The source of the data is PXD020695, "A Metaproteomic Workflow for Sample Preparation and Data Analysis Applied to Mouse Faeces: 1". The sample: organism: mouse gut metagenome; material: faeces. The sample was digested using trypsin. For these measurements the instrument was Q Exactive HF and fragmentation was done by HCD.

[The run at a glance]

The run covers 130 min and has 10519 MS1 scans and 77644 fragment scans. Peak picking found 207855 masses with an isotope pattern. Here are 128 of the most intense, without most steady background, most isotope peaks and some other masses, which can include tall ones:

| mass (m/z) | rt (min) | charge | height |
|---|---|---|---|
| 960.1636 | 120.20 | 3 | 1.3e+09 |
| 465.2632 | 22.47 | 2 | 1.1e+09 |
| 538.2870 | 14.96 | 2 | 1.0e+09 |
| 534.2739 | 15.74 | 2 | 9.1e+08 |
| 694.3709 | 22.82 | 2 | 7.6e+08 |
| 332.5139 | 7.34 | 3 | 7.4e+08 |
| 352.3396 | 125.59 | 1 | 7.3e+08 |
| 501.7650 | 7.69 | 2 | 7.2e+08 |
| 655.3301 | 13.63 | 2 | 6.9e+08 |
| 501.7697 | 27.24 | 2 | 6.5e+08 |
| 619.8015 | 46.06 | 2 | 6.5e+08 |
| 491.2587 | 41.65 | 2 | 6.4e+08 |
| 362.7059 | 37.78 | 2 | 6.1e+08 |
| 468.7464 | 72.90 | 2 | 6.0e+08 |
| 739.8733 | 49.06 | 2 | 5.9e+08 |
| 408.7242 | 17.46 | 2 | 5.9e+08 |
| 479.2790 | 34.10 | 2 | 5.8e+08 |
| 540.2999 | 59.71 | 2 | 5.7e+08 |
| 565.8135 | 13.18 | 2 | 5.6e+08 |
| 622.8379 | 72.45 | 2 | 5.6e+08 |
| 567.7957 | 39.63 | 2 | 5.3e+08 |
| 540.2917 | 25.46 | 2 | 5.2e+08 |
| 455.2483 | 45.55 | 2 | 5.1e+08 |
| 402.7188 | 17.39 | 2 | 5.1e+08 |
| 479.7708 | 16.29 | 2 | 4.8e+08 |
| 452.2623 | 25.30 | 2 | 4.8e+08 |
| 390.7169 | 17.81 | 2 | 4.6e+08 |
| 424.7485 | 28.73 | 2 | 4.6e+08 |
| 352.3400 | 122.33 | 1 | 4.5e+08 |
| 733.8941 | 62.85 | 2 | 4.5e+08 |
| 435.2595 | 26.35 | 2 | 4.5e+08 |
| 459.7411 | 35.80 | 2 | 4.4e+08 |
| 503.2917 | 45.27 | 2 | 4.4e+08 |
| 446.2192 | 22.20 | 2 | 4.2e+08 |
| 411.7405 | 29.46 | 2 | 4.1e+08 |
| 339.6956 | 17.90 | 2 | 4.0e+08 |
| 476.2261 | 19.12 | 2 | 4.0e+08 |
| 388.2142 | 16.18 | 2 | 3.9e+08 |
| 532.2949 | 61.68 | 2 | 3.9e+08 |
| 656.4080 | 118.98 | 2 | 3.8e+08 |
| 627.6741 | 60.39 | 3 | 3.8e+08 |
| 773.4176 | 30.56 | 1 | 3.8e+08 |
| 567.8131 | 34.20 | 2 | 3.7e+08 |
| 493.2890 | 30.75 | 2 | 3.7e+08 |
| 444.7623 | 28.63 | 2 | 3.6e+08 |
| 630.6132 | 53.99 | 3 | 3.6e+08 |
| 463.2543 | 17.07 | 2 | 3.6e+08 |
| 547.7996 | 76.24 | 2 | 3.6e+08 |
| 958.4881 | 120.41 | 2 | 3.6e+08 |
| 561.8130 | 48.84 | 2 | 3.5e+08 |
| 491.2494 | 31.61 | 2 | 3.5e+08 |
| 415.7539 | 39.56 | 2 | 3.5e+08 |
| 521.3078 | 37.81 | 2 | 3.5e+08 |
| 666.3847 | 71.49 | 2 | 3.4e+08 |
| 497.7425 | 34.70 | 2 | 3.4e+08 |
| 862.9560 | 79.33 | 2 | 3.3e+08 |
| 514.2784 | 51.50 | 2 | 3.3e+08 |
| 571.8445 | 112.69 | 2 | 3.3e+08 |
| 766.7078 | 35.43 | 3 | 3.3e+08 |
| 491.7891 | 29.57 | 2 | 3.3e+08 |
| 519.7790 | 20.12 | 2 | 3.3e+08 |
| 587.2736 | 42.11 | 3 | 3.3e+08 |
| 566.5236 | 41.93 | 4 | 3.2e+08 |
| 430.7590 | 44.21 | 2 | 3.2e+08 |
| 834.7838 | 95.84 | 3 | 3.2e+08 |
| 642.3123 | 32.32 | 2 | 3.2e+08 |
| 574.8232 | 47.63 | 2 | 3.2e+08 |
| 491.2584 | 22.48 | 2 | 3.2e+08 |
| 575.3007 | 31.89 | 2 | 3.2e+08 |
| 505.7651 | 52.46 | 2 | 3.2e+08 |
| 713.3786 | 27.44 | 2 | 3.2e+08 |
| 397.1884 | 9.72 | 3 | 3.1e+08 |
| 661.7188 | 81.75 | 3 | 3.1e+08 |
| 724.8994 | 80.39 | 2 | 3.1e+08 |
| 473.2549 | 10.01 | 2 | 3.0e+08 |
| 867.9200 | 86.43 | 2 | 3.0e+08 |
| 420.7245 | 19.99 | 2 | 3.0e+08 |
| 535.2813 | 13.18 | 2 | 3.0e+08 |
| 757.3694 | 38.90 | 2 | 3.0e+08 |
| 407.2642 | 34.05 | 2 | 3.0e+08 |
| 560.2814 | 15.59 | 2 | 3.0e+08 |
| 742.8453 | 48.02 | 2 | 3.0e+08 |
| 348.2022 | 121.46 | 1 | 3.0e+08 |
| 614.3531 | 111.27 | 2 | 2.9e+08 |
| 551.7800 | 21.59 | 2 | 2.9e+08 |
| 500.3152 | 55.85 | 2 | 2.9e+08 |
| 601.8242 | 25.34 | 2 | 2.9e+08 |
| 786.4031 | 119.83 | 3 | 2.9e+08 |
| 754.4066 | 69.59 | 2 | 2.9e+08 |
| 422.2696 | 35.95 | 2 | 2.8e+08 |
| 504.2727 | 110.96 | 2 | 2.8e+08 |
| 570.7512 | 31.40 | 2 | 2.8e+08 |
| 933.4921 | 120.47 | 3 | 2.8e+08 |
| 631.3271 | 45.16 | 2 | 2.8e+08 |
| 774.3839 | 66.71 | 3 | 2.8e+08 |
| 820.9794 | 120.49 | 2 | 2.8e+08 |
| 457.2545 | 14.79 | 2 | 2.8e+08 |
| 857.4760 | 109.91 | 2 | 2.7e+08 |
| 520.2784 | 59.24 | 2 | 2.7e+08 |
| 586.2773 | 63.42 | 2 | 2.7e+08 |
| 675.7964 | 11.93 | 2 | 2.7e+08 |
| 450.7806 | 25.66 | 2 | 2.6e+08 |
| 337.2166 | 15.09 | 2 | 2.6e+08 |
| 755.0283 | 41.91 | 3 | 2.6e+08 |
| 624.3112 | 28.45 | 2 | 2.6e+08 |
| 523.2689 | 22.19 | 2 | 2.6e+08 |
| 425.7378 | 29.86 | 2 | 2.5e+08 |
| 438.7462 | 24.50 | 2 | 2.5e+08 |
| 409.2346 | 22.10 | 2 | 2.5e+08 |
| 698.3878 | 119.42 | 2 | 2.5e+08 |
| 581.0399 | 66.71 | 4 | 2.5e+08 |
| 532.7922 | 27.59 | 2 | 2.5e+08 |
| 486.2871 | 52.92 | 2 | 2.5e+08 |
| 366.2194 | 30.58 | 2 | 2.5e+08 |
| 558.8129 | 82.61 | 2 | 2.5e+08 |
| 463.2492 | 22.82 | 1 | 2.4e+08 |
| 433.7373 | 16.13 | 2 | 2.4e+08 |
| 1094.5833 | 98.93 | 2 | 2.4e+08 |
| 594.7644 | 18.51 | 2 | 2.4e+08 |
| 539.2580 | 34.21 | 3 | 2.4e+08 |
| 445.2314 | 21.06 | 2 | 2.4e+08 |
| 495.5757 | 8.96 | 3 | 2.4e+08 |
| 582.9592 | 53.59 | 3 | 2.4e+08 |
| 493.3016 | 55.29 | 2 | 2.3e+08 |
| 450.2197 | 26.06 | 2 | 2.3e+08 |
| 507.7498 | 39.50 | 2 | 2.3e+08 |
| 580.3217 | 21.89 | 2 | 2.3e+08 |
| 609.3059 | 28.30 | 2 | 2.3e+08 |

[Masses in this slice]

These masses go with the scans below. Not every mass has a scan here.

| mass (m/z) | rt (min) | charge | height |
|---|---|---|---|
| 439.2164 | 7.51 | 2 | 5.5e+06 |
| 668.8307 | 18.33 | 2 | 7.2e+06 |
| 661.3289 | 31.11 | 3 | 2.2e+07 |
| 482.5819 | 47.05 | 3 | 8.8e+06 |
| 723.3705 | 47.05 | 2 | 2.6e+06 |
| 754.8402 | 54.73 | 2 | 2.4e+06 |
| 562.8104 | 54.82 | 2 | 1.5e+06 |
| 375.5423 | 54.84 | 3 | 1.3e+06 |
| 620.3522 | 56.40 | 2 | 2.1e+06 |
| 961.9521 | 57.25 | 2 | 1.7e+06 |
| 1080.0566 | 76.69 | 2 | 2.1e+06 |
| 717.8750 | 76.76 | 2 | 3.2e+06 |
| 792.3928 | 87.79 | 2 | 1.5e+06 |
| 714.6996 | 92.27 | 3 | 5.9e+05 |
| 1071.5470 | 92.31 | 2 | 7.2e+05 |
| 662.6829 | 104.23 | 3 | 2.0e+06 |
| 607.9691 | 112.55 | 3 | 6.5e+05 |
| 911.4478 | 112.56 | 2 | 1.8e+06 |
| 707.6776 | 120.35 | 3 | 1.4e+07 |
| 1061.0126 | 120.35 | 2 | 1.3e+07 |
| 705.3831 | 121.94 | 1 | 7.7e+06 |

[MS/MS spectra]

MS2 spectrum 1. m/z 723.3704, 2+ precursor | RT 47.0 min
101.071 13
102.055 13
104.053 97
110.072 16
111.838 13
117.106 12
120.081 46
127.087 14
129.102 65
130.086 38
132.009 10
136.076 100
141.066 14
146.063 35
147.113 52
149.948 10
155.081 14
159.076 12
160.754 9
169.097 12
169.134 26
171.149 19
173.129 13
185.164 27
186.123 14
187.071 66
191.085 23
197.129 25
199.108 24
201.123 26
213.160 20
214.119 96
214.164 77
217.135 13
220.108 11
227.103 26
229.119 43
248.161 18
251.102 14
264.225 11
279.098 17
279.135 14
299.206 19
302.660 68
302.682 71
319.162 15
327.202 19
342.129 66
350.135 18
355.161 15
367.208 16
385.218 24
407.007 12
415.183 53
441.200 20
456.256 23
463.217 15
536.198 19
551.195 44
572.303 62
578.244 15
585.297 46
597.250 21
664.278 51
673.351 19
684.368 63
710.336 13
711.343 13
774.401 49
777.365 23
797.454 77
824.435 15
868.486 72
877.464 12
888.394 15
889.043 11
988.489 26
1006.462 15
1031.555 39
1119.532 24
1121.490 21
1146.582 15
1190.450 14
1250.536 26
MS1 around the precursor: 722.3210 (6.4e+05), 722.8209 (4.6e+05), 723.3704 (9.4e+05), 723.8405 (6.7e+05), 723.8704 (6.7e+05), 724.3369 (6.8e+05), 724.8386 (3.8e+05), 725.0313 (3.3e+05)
Sequence: ADIDYALVEAHTK
Assignment confidence: 0.99
What each peak is:
102.055	imm. E
110.072	imm. H
129.102	y(1)-H2O
130.086	y(1)-NH3
136.076	imm. Y
147.113	y(1)
159.076	a(2)
187.071	b(2)
248.161	y(2)
350.135	internal DYA
367.208	y(3)-H2O
385.218	y(3)
415.183	b(4)
456.256	y(4)
463.217	internal IDYA
578.244	b(5)
585.297	y(5)
684.368	y(6)
797.454	y(7)
868.486	y(8)
1031.555	y(9)
1146.582	y(10)

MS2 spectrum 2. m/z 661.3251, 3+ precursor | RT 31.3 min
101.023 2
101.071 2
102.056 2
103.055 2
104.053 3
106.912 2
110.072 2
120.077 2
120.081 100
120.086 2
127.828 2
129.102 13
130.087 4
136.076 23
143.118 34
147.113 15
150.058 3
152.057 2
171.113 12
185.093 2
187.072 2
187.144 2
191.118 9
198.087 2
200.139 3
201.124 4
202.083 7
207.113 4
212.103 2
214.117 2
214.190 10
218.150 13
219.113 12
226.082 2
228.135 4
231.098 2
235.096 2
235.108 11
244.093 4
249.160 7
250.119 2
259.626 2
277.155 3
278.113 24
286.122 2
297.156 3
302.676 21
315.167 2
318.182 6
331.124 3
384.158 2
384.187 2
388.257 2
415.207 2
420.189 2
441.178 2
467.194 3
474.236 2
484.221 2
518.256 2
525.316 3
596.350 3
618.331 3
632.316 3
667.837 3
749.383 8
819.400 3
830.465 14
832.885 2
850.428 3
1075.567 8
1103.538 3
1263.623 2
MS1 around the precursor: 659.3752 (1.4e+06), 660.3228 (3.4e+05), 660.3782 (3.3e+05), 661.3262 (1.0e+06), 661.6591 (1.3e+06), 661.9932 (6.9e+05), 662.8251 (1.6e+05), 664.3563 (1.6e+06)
Sequence: GLFSNEAGMGSTPHAHAVAK
Assignment confidence: 0.99
What each peak is:
102.056	imm. E
104.053	imm. M
110.072	imm. H
120.081	imm. F
129.102	y(1)-H2O
130.087	y(1)-NH3
143.118	a(2)
147.113	y(1)
171.113	b(2)
200.139	y(2)-H2O
201.124	y(2)-NH3
202.083	internal SN
207.113	internal FS-CO
218.150	y(2)
226.082	internal NE-H2O
235.108	internal FS
244.093	internal NE
318.182	b(3)
331.124	internal SNE
388.257	y(4)
525.316	y(5)
596.350	y(6)
632.316	y(13)++
667.837	y(14)++
830.465	y(8)
832.885	y(17)++
1075.567	y(11)
1263.623	y(13)

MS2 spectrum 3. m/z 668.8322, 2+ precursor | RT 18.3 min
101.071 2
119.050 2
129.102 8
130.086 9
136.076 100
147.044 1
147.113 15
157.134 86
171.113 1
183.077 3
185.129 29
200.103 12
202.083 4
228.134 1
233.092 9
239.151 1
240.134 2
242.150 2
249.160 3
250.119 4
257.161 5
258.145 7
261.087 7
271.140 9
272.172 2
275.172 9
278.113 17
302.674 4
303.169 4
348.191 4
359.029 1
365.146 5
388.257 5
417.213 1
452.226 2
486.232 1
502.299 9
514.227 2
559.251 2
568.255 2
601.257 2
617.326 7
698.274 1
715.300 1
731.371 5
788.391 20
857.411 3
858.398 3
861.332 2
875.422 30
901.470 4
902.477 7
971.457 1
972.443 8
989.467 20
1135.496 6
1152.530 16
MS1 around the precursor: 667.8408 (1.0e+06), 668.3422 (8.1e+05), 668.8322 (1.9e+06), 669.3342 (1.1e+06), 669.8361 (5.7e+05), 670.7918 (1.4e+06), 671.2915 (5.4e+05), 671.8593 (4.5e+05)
Sequence: AIYNSGNDNLQK
Assignment confidence: 0.99
What each peak is:
101.071	imm. Q
129.102	y(1)-H2O
130.086	y(1)-NH3
136.076	imm. Y
147.113	y(1)
157.134	a(2)
185.129	b(2)
202.083	internal NS
228.134	internal NL
242.150	internal LQ
250.119	internal YN-CO
257.161	y(2)-H2O
258.145	y(2)-NH3
275.172	y(2)
278.113	internal YN
348.191	b(3)
365.146	internal YNS
388.257	y(3)
486.232	y(9)-H2O++
502.299	y(4)
568.255	y(10)-NH3++
617.326	y(5)
731.371	y(6)
788.391	y(7)
857.411	y(8)-H2O
858.398	y(8)-NH3
875.422	y(8)
971.457	y(9)-H2O
972.443	y(9)-NH3
989.467	y(9)
1135.496	y(10)-NH3
1152.530	y(10)

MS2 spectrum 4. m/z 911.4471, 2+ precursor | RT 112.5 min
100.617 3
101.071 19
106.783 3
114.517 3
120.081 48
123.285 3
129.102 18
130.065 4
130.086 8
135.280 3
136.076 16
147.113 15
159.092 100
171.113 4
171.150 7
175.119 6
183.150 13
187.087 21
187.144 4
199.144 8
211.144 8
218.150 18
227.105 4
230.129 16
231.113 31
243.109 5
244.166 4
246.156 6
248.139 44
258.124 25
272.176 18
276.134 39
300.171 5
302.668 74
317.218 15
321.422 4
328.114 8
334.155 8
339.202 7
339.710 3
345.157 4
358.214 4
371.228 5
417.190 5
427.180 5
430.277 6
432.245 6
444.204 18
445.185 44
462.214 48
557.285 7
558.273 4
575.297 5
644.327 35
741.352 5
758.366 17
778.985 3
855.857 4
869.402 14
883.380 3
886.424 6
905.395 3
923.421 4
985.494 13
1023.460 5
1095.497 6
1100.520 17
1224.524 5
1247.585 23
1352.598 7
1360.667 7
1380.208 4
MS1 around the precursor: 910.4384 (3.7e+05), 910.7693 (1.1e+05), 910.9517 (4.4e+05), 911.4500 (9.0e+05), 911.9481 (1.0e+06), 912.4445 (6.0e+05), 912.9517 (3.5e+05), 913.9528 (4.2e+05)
Sequence: QFWIFDVQNPDDVAK
Assignment confidence: 0.99
What each peak is:
101.071	a(1)
120.081	imm. F
129.102	y(1)-H2O
130.086	y(1)-NH3
147.113	y(1)
159.092	imm. W
171.113	internal VA
218.150	y(2)
243.109	internal QN
248.139	a(2)
258.124	b(2)-H2O
272.176	internal WI-CO
276.134	b(2)
300.171	internal WI
317.218	y(3)
328.114	internal PDD
334.155	internal FW
427.180	internal PDDV
432.245	y(4)
444.204	b(3)-H2O
445.185	b(3)-NH3
462.214	b(3)
557.285	b(4)-H2O
558.273	b(4)-NH3
575.297	b(4)
644.327	y(6)
758.366	y(7)
869.402	y(8)-NH3
886.424	y(8)
985.494	y(9)
1100.520	y(10)
1247.585	y(11)
1360.667	y(12)

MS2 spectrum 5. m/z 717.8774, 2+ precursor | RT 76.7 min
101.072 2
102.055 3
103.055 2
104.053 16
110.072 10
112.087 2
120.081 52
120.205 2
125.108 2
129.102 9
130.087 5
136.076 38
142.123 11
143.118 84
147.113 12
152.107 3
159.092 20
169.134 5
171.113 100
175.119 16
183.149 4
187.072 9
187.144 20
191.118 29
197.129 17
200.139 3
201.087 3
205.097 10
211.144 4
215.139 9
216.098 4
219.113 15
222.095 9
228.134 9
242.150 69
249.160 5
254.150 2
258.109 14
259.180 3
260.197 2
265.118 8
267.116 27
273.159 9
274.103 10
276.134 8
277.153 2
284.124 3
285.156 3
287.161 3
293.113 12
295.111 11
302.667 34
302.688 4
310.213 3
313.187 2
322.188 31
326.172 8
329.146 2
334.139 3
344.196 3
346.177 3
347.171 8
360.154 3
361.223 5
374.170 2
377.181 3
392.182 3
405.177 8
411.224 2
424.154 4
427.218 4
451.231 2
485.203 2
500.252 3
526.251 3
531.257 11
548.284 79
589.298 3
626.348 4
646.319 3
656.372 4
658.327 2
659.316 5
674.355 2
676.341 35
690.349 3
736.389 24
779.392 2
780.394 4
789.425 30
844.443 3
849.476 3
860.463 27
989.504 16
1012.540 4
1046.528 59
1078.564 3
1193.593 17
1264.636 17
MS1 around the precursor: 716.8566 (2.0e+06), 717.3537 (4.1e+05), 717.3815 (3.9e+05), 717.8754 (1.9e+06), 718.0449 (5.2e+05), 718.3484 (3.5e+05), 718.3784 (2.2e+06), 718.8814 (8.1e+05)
Sequence: AVAFGEALQPEFR
Assignment confidence: 0.99
What each peak is:
101.072	imm. Q
102.055	imm. E
112.087	imm. R-NH3
120.081	imm. F
143.118	a(2)
171.113	b(2)
175.119	y(1)
187.072	internal GE
191.118	internal AF-CO
201.087	internal EA
205.097	internal FG
219.113	internal AF
242.150	b(3)
258.109	internal GEA
276.134	internal AFG
313.187	internal ALQ
322.188	y(2)
334.139	internal FGE
374.170	internal PEF
405.177	internal AFGE
451.231	y(3)
531.257	y(4)-NH3
548.284	y(4)
646.319	b(7)
658.327	y(5)-H2O
659.316	y(5)-NH3
676.341	y(5)
789.425	y(6)
860.463	y(7)
989.504	y(8)
1046.528	y(9)
1193.593	y(10)
1264.636	y(11)

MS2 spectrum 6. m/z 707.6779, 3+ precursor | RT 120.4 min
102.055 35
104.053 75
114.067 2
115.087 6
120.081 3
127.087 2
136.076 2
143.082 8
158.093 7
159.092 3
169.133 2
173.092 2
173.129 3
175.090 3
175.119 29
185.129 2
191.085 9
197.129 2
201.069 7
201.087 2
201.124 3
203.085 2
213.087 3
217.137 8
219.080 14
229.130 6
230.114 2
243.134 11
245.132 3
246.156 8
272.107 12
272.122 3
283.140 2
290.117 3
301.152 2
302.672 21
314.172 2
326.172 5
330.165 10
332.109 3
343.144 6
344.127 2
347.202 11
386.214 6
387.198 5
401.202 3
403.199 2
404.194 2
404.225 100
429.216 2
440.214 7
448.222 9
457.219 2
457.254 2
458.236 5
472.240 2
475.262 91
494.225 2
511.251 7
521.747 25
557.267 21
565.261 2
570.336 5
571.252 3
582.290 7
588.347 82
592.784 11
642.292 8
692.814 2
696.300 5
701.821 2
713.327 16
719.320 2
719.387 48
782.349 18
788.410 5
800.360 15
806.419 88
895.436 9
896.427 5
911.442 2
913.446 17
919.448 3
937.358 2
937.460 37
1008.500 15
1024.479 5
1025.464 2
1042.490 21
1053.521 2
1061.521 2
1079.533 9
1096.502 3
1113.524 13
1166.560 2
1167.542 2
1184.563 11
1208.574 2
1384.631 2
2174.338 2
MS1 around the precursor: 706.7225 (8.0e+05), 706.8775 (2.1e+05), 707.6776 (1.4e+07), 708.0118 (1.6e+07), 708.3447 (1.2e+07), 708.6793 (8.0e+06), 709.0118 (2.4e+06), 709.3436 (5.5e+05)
Sequence: MPDLNAASIEAAMSMIAGTAR
Assignment confidence: 0.98
What each peak is:
102.055	imm. E
104.053	imm. M
115.087	internal AA-CO
143.082	internal AA
158.093	y(1)-NH3
173.092	internal TA
173.129	internal SI-CO
175.090	internal AM-CO
175.119	y(1)
185.129	internal IA
191.085	internal MS-CO
201.069	internal MS-H2O
201.087	internal EA
201.124	internal SI
203.085	internal AM
213.087	internal PD
217.137	internal MI-CO
219.080	internal MS
229.130	y(2)-NH3
230.114	internal AAS
243.134	internal IE
245.132	internal MI
246.156	y(2)
272.107	internal AMS-H2O
272.122	internal EAA
290.117	internal AMS
301.152	internal AGTA
314.172	internal IEA
326.172	internal PDL
330.165	internal SIE
344.127	b(3)
347.202	y(3)
386.214	y(4)-H2O
387.198	y(4)-NH3
401.202	internal ASIE
403.199	internal SMIA
404.225	y(4)
440.214	internal PDLN
457.254	y(5)-H2O
458.236	y(5)-NH3
475.262	y(5)
511.251	internal PDLNA
570.336	y(6)-H2O
571.252	b(5)
582.290	internal PDLNAA
588.347	y(6)
642.292	b(6)
696.300	b(7)-NH3
713.327	b(7)
719.387	y(7)
782.349	b(8)-H2O
788.410	y(8)-H2O
800.360	b(8)
806.419	y(8)
895.436	b(9)-H2O
913.446	b(9)
919.448	y(9)-H2O
937.460	y(9)
1008.500	y(10)
1024.479	b(10)-H2O
1025.464	b(10)-NH3
1042.490	b(10)
1061.521	y(11)-H2O
1079.533	y(11)
1096.502	b(11)-NH3
1113.524	b(11)
1166.560	b(12)-H2O
1167.542	b(12)-NH3
1184.563	b(12)
1208.574	y(12)
1384.631	b(14)-H2O

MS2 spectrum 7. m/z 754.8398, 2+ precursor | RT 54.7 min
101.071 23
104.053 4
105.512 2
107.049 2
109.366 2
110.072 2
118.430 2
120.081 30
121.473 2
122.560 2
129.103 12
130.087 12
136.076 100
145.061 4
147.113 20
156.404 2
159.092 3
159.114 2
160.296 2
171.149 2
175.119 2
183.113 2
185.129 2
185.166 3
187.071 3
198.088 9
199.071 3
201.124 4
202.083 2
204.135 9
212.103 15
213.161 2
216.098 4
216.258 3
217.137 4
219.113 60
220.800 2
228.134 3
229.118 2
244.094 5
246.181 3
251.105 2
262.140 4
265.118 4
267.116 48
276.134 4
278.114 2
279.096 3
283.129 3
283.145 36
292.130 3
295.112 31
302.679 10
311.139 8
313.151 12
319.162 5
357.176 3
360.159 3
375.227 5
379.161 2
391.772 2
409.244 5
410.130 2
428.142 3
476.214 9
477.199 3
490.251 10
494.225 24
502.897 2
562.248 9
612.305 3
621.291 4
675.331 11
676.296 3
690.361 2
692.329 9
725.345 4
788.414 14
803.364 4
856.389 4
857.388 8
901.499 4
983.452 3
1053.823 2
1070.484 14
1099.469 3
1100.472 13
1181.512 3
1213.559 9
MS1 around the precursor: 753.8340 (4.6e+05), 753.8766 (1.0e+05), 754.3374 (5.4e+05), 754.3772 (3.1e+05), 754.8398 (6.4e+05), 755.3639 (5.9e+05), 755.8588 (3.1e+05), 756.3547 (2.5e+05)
Sequence: YFQSYQAMDIDK
Assignment confidence: 0.99
What each peak is:
101.071	imm. Q
104.053	imm. M
120.081	imm. F
129.103	y(1)-H2O
130.087	y(1)-NH3
136.076	imm. Y
147.113	y(1)
262.140	y(2)
283.145	a(2)
311.139	b(2)
360.159	internal MDI
375.227	y(3)
379.161	internal QSY
490.251	y(4)
621.291	y(5)
692.329	y(6)
803.364	y(7)-NH3
983.452	y(8)
1070.484	y(9)
1181.512	y(10)-NH3

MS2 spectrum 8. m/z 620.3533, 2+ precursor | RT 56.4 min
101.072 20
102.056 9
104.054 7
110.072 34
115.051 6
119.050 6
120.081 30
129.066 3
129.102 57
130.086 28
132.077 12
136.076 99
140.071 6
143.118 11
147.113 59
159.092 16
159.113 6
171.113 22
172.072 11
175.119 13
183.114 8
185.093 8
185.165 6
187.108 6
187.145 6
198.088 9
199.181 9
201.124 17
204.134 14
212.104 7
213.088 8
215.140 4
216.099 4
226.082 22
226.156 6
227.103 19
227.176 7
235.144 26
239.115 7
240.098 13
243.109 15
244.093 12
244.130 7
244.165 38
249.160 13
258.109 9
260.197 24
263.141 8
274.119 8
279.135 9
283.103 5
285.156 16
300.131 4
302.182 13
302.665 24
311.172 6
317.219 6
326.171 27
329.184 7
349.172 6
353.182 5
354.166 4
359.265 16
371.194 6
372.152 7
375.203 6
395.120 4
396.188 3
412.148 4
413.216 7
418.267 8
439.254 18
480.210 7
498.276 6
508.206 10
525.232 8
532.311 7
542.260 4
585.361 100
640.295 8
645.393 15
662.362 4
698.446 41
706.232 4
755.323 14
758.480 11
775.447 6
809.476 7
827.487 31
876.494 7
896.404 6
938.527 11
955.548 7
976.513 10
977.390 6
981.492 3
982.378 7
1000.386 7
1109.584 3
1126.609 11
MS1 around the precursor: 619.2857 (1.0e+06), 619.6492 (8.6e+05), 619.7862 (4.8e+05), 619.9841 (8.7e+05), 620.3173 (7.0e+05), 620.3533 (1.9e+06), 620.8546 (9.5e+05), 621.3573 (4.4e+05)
Sequence: LGNQELPEVLK
Assignment confidence: 0.99
What each peak is:
101.072	imm. Q
102.056	imm. E
129.102	y(1)-H2O
130.086	y(1)-NH3
143.118	a(2)
147.113	y(1)
171.113	b(2)
260.197	y(2)
285.156	b(3)
300.131	internal GNQ
326.171	internal PEV
353.182	internal QEL-H2O
359.265	y(3)
371.194	internal QEL
372.152	internal NQE
396.188	b(4)-NH3
413.216	b(4)
439.254	internal LPEV
525.232	b(5)-NH3
542.260	b(5)
585.361	y(5)
698.446	y(6)
809.476	y(7)-H2O
827.487	y(7)
938.527	y(8)-NH3
955.548	y(8)
1109.584	y(10)-NH3
1126.609	y(10)

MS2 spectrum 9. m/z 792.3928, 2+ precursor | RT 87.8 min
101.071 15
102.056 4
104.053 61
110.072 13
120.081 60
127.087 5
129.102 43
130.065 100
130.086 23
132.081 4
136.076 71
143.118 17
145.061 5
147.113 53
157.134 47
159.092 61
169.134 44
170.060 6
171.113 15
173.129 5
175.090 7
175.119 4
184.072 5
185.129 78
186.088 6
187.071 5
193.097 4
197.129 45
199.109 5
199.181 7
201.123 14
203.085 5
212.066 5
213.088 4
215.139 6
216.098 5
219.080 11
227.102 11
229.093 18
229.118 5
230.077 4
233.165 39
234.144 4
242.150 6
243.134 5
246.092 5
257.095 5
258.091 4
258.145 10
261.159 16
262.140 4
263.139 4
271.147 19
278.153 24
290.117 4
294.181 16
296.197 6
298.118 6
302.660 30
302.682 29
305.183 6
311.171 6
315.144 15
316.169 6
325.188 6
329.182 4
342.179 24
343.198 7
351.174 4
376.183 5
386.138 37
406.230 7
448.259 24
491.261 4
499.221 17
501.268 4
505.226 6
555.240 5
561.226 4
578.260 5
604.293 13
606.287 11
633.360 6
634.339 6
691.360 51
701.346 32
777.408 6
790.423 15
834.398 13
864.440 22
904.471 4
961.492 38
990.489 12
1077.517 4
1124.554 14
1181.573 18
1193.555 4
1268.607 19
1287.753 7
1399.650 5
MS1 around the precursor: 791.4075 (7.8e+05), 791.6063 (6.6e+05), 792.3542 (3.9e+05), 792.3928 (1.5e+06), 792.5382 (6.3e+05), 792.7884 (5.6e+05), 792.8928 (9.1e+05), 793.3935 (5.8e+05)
Sequence: IAMSGYGNVGWGIMK
Assignment confidence: 0.99
What each peak is:
104.053	imm. M
129.102	y(1)-H2O
130.086	y(1)-NH3
136.076	imm. Y
147.113	y(1)
157.134	a(2)
159.092	imm. W
185.129	b(2)
278.153	y(2)
290.117	internal AMS
316.169	b(3)
448.259	y(4)
634.339	y(5)
691.360	y(6)
790.423	y(7)
904.471	y(8)
961.492	y(9)
1124.554	y(10)
1181.573	y(11)
1268.607	y(12)
1399.650	y(13)

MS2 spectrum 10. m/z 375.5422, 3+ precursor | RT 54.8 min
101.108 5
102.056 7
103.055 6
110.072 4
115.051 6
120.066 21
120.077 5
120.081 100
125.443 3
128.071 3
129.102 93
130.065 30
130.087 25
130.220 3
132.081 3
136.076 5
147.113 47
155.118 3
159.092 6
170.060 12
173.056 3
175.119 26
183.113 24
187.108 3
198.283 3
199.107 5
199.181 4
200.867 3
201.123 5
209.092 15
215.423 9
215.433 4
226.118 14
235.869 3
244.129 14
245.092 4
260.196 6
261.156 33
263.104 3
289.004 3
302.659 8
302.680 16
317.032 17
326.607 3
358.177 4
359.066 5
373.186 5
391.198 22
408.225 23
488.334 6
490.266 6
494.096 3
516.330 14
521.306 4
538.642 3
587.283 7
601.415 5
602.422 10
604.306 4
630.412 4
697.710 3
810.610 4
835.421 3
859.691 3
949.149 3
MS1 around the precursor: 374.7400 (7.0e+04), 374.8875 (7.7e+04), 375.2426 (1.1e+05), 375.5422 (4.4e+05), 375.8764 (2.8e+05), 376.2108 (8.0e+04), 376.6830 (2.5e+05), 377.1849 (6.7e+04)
Sequence: KFDVNLFNK
Assignment confidence: 0.99
What each peak is:
101.108	a(1)
120.081	imm. F
129.102	y(1)-H2O
130.087	y(1)-NH3
147.113	y(1)
244.129	y(2)-NH3
261.156	y(2)
263.104	internal FD
302.659	b(5)++
373.186	b(3)-H2O
391.198	b(3)
408.225	y(3)
490.266	b(4)
521.306	y(4)
587.283	b(5)-NH3
604.306	b(5)

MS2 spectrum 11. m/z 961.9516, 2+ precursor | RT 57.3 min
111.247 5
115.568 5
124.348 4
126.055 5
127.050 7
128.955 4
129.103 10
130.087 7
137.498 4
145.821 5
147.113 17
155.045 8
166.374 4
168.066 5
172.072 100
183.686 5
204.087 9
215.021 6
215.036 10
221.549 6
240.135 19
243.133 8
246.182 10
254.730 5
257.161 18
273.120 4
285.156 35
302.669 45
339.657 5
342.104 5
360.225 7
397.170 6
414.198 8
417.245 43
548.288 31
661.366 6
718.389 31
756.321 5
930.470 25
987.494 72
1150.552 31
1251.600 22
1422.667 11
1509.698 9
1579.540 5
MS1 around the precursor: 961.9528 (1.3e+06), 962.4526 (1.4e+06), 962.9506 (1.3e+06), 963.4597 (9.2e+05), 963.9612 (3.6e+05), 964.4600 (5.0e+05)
Sequence: GNIESGNTYGPDGLMGNVK
Assignment confidence: 0.99
What each peak is:
129.103	y(1)-H2O
130.087	y(1)-NH3
147.113	y(1)
155.045	b(2)-NH3
172.072	b(2)
243.133	internal IE
246.182	y(2)
257.161	a(3)
273.120	internal GNT
285.156	b(3)
360.225	y(3)
397.170	b(4)-NH3
414.198	b(4)
417.245	y(4)
548.288	y(5)
661.366	y(6)
718.389	y(7)
756.321	b(8)-NH3
930.470	y(9)
987.494	y(10)
1150.552	y(11)
1251.600	y(12)
1422.667	y(14)
1509.698	y(15)

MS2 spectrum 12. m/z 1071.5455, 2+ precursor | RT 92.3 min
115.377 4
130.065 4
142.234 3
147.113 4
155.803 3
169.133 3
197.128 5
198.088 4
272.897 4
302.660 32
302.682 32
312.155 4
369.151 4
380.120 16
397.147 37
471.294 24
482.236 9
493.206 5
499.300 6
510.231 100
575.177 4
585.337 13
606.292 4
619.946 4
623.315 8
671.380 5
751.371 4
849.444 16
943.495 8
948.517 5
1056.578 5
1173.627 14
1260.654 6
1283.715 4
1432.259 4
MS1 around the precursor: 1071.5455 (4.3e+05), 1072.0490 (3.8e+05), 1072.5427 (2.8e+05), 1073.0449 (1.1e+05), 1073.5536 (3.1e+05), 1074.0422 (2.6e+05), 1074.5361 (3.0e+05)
Sequence: (-17.03)-QNGNLLQMSPQVTYNPNLK
Assignment confidence: 0.90
What each peak is:
147.113	y(1)
198.088	a(2)
369.151	a(4)
380.120	b(4)-NH3
397.147	b(4)
471.294	y(4)
482.236	a(5)
493.206	b(5)-NH3
510.231	b(5)
585.337	y(5)
606.292	b(6)-NH3
623.315	b(6)
751.371	b(7)
849.444	y(7)
948.517	y(8)
1173.627	y(10)
1260.654	y(11)

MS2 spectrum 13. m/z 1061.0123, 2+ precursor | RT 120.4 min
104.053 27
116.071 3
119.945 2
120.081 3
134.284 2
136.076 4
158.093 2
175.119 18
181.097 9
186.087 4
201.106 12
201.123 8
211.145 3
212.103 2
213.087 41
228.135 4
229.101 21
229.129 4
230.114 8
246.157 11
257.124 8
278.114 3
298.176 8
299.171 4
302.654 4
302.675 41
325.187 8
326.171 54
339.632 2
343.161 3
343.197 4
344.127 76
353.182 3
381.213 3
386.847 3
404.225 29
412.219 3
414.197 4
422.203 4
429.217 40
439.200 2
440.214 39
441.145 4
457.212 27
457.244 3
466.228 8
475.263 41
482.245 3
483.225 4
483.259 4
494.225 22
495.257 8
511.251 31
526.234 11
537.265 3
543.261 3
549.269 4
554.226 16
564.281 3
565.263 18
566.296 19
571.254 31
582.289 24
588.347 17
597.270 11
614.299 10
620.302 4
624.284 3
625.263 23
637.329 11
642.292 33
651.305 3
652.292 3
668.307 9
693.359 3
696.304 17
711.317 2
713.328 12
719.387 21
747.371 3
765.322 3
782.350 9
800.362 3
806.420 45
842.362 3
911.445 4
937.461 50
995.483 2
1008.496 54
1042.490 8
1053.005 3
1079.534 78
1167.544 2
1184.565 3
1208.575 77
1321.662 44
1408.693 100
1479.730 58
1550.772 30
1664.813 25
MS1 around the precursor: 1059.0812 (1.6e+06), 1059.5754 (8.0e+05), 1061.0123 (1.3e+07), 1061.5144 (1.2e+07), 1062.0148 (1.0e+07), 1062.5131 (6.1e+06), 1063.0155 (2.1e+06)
Same neutral mass as scan 6, at another charge and at about the same time. The peaks in common include scan 6's y(5), y(6), y(7), y(8), y(9), y(10), y(11) and y(12).
Sequence: MPDLNAASIEAAMSMIAGTAR
Assignment confidence: 0.99
What each peak is:
104.053	imm. M
158.093	y(1)-NH3
175.119	y(1)
186.087	internal NA
201.106	a(2)
201.123	internal SI
212.103	internal AAS-H2O
213.087	internal PD
228.135	internal LN
229.101	b(2)
229.129	y(2)-NH3
230.114	internal AAS
246.157	y(2)
257.124	internal NAA
299.171	internal LNA
326.171	internal PDL
343.161	internal DLN
343.197	internal AASI
344.127	b(3)
404.225	y(4)
414.197	internal DLNA
429.217	a(4)
439.200	b(4)-H2O
440.214	internal PDLN
457.212	b(4)
475.263	y(5)
511.251	internal PDLNA
543.261	a(5)
554.226	b(5)-NH3
571.254	b(5)
582.289	internal PDLNAA
588.347	y(6)
614.299	a(6)
624.284	b(6)-H2O
625.263	b(6)-NH3
642.292	b(6)
696.304	b(7)-NH3
713.328	b(7)
719.387	y(7)
782.350	b(8)-H2O
800.362	b(8)
806.420	y(8)
937.461	y(9)
995.483	y(20)++
1008.496	y(10)
1042.490	b(10)
1079.534	y(11)
1167.544	b(12)-NH3
1184.565	b(12)
1208.575	y(12)
1321.662	y(13)
1408.693	y(14)
1479.730	y(15)
1550.772	y(16)
1664.813	y(17)

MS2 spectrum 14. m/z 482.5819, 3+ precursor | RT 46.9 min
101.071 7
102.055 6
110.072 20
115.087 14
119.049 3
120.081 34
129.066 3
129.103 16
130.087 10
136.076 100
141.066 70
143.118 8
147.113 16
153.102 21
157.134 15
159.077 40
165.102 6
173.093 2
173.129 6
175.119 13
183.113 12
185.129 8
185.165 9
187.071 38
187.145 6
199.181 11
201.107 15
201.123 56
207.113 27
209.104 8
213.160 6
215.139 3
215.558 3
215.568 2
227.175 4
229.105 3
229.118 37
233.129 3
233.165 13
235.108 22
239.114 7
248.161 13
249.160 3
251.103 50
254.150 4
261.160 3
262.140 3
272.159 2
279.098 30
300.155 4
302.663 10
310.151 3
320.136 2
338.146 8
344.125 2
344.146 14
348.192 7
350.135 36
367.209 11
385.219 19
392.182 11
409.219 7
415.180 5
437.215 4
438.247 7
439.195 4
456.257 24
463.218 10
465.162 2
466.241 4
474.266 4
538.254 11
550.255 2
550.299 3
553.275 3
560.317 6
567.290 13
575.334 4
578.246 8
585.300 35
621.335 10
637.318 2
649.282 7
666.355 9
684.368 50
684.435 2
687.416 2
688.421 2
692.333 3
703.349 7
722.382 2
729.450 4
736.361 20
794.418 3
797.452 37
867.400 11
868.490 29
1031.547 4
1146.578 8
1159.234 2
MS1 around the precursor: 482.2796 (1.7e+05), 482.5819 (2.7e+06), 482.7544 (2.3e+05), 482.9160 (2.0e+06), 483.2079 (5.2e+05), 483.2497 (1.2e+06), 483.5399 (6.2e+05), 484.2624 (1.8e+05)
The same neutral mass as scan 1, at another charge and at about the same time. Shared peaks include scan 1's y(3), y(4), y(5), y(6), y(7), y(8), y(9) and y(10).
Sequence: ADIDYALVEAHTK
Assignment confidence: 0.99
What each peak is:
102.055	imm. E
110.072	imm. H
129.103	y(1)-H2O
130.087	y(1)-NH3
136.076	imm. Y
147.113	y(1)
159.077	a(2)
187.071	b(2)
248.161	y(2)
272.159	a(3)
300.155	b(3)
310.151	internal AHT
320.136	internal EAH-H2O
338.146	internal EAH
344.146	internal DID
348.192	internal YAL
350.135	internal DYA
367.209	y(3)-H2O
385.219	y(3)
392.182	internal IDY
415.180	b(4)
437.215	internal VEAH
438.247	y(4)-H2O
439.195	internal EAHT
456.257	y(4)
463.218	internal IDYA
550.255	a(5)
567.290	y(5)-H2O
578.246	b(5)
585.300	y(5)
621.335	y(11)-H2O++
649.282	b(6)
666.355	y(6)-H2O
684.368	y(6)
797.452	y(7)
868.490	y(8)
1031.547	y(9)
1146.578	y(10)

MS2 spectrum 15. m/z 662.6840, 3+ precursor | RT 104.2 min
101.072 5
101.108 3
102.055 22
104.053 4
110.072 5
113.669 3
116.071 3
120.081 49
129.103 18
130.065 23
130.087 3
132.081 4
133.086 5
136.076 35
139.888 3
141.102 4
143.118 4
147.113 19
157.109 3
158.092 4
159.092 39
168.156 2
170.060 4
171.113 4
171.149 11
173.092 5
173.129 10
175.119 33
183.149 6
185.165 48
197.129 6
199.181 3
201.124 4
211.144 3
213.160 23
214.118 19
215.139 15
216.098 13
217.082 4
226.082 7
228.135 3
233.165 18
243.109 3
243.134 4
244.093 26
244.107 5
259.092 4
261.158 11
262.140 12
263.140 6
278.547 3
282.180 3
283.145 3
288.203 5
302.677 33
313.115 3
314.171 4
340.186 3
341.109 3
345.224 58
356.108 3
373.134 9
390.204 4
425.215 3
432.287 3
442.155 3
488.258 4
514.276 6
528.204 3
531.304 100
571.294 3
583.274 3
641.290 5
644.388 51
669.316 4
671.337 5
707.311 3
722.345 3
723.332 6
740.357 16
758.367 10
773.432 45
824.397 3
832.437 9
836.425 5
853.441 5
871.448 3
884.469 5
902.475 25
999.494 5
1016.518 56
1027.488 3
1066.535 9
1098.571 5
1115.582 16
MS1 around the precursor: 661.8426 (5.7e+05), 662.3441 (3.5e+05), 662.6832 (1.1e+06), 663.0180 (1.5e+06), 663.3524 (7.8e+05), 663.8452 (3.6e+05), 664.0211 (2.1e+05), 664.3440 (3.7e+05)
Sequence: VLTDNGASIVNEEIWGLR
Assignment confidence: 0.99
What each peak is:
102.055	imm. E
143.118	internal GL-CO
157.109	y(1)-H2O
158.092	y(1)-NH3
159.092	imm. W
171.113	internal GL
173.129	internal SI-CO
175.119	y(1)
185.165	a(2)
197.129	internal LT-H2O
201.124	internal SI
213.160	b(2)
214.118	internal VN
215.139	internal LT
216.098	internal GAS
217.082	internal TD
226.082	internal NE-H2O
243.109	internal NGA
243.134	internal EI
244.093	internal NE
244.107	internal WG
259.092	internal EE
288.203	y(2)
345.224	y(3)
373.134	internal NEE
514.276	y(4)-NH3
531.304	y(4)
583.274	b(6)-NH3
644.388	y(5)
671.337	b(7)
740.357	b(8)-H2O
758.367	b(8)
773.432	y(6)
853.441	b(9)-H2O
871.448	b(9)
884.469	y(7)-H2O
902.475	y(7)
999.494	y(8)-NH3
1016.518	y(8)
1115.582	y(9)

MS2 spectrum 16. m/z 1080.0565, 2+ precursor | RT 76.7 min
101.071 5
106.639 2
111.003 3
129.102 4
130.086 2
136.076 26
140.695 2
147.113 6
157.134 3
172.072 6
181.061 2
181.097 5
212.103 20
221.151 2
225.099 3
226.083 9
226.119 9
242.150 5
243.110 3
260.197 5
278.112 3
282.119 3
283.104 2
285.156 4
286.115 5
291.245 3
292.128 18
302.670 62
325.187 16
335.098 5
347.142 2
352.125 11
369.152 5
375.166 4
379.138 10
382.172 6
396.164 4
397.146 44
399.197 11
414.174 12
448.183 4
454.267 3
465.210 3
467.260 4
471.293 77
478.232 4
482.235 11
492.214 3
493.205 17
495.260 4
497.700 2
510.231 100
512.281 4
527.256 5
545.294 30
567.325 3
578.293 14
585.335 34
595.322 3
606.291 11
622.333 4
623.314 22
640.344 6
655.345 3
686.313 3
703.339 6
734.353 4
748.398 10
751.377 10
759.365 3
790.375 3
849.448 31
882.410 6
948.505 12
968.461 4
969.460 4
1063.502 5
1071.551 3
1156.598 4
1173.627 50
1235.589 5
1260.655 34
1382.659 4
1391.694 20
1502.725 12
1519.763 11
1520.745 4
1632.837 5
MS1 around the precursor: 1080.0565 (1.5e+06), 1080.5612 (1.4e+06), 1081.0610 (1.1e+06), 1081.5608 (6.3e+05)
Relative to scan 12, the neutral mass is about 17.02 Da heavier. Recurring here: that scan's y(1), y(4), y(5), y(7), y(8), y(10) and y(11). Shifted by that mass: scan 12's b(4) to 414.174, b(5) to 527.256, b(6) to 640.344.
Sequence: QNGNLLQMSPQVTYNPNLK
Assignment confidence: 0.99
What each peak is:
101.071	a(1)
129.102	y(1)-H2O
130.086	y(1)-NH3
136.076	imm. Y
147.113	y(1)
172.072	internal NG
212.103	internal NP
225.099	b(2)-H2O
226.083	b(2)-NH3
226.119	internal PQ
242.150	internal LQ
243.110	b(2)
260.197	y(2)
278.112	internal YN
282.119	b(3)-H2O
283.104	b(3)-NH3
285.156	internal GNL
286.115	internal NGN
325.187	internal PQV
375.166	internal YNP
396.164	b(4)-H2O
397.146	b(4)-NH3
399.197	internal NGNL
414.174	b(4)
454.267	y(4)-NH3
471.293	y(4)
478.232	internal VTYN
510.231	b(5)-NH3
527.256	b(5)
585.335	y(5)
622.333	b(6)-H2O
623.314	b(6)-NH3
640.344	b(6)
703.339	internal PQVTYN
748.398	y(6)
751.377	b(7)-NH3
849.448	y(7)
882.410	b(8)-NH3
948.505	y(8)
968.461	b(9)-H2O
969.460	b(9)-H2O 13C
1156.598	y(10)-NH3
1173.627	y(10)
1260.655	y(11)
1391.694	y(12)
1502.725	y(13)-NH3
1519.763	y(13)
1632.837	y(14)

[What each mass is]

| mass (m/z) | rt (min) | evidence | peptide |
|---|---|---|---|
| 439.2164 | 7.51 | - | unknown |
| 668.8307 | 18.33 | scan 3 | AIYNSGNDNLQK |
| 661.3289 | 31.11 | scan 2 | GLFSNEAGMGSTPHAHAVAK |
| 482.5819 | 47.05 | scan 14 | ADIDYALVEAHTK |
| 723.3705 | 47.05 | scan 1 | ADIDYALVEAHTK |
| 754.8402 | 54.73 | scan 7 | YFQSYQAMDIDK |
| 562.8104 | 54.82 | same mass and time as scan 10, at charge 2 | KFDVNLFNK |
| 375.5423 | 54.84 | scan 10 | KFDVNLFNK |
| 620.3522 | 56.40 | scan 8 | LGNQELPEVLK |
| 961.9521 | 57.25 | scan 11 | GNIESGNTYGPDGLMGNVK |
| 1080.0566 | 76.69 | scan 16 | QNGNLLQMSPQVTYNPNLK |
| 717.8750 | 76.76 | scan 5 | AVAFGEALQPEFR |
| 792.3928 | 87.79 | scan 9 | IAMSGYGNVGWGIMK |
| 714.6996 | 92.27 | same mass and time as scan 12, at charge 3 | (-17.03)-QNGNLLQMSPQVTYNPNLK |
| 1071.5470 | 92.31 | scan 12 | (-17.03)-QNGNLLQMSPQVTYNPNLK |
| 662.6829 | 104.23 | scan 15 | VLTDNGASIVNEEIWGLR |
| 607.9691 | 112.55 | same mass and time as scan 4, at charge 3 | QFWIFDVQNPDDVAK |
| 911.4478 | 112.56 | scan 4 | QFWIFDVQNPDDVAK |
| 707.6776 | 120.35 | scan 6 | MPDLNAASIEAAMSMIAGTAR |
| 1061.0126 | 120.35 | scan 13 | MPDLNAASIEAAMSMIAGTAR |
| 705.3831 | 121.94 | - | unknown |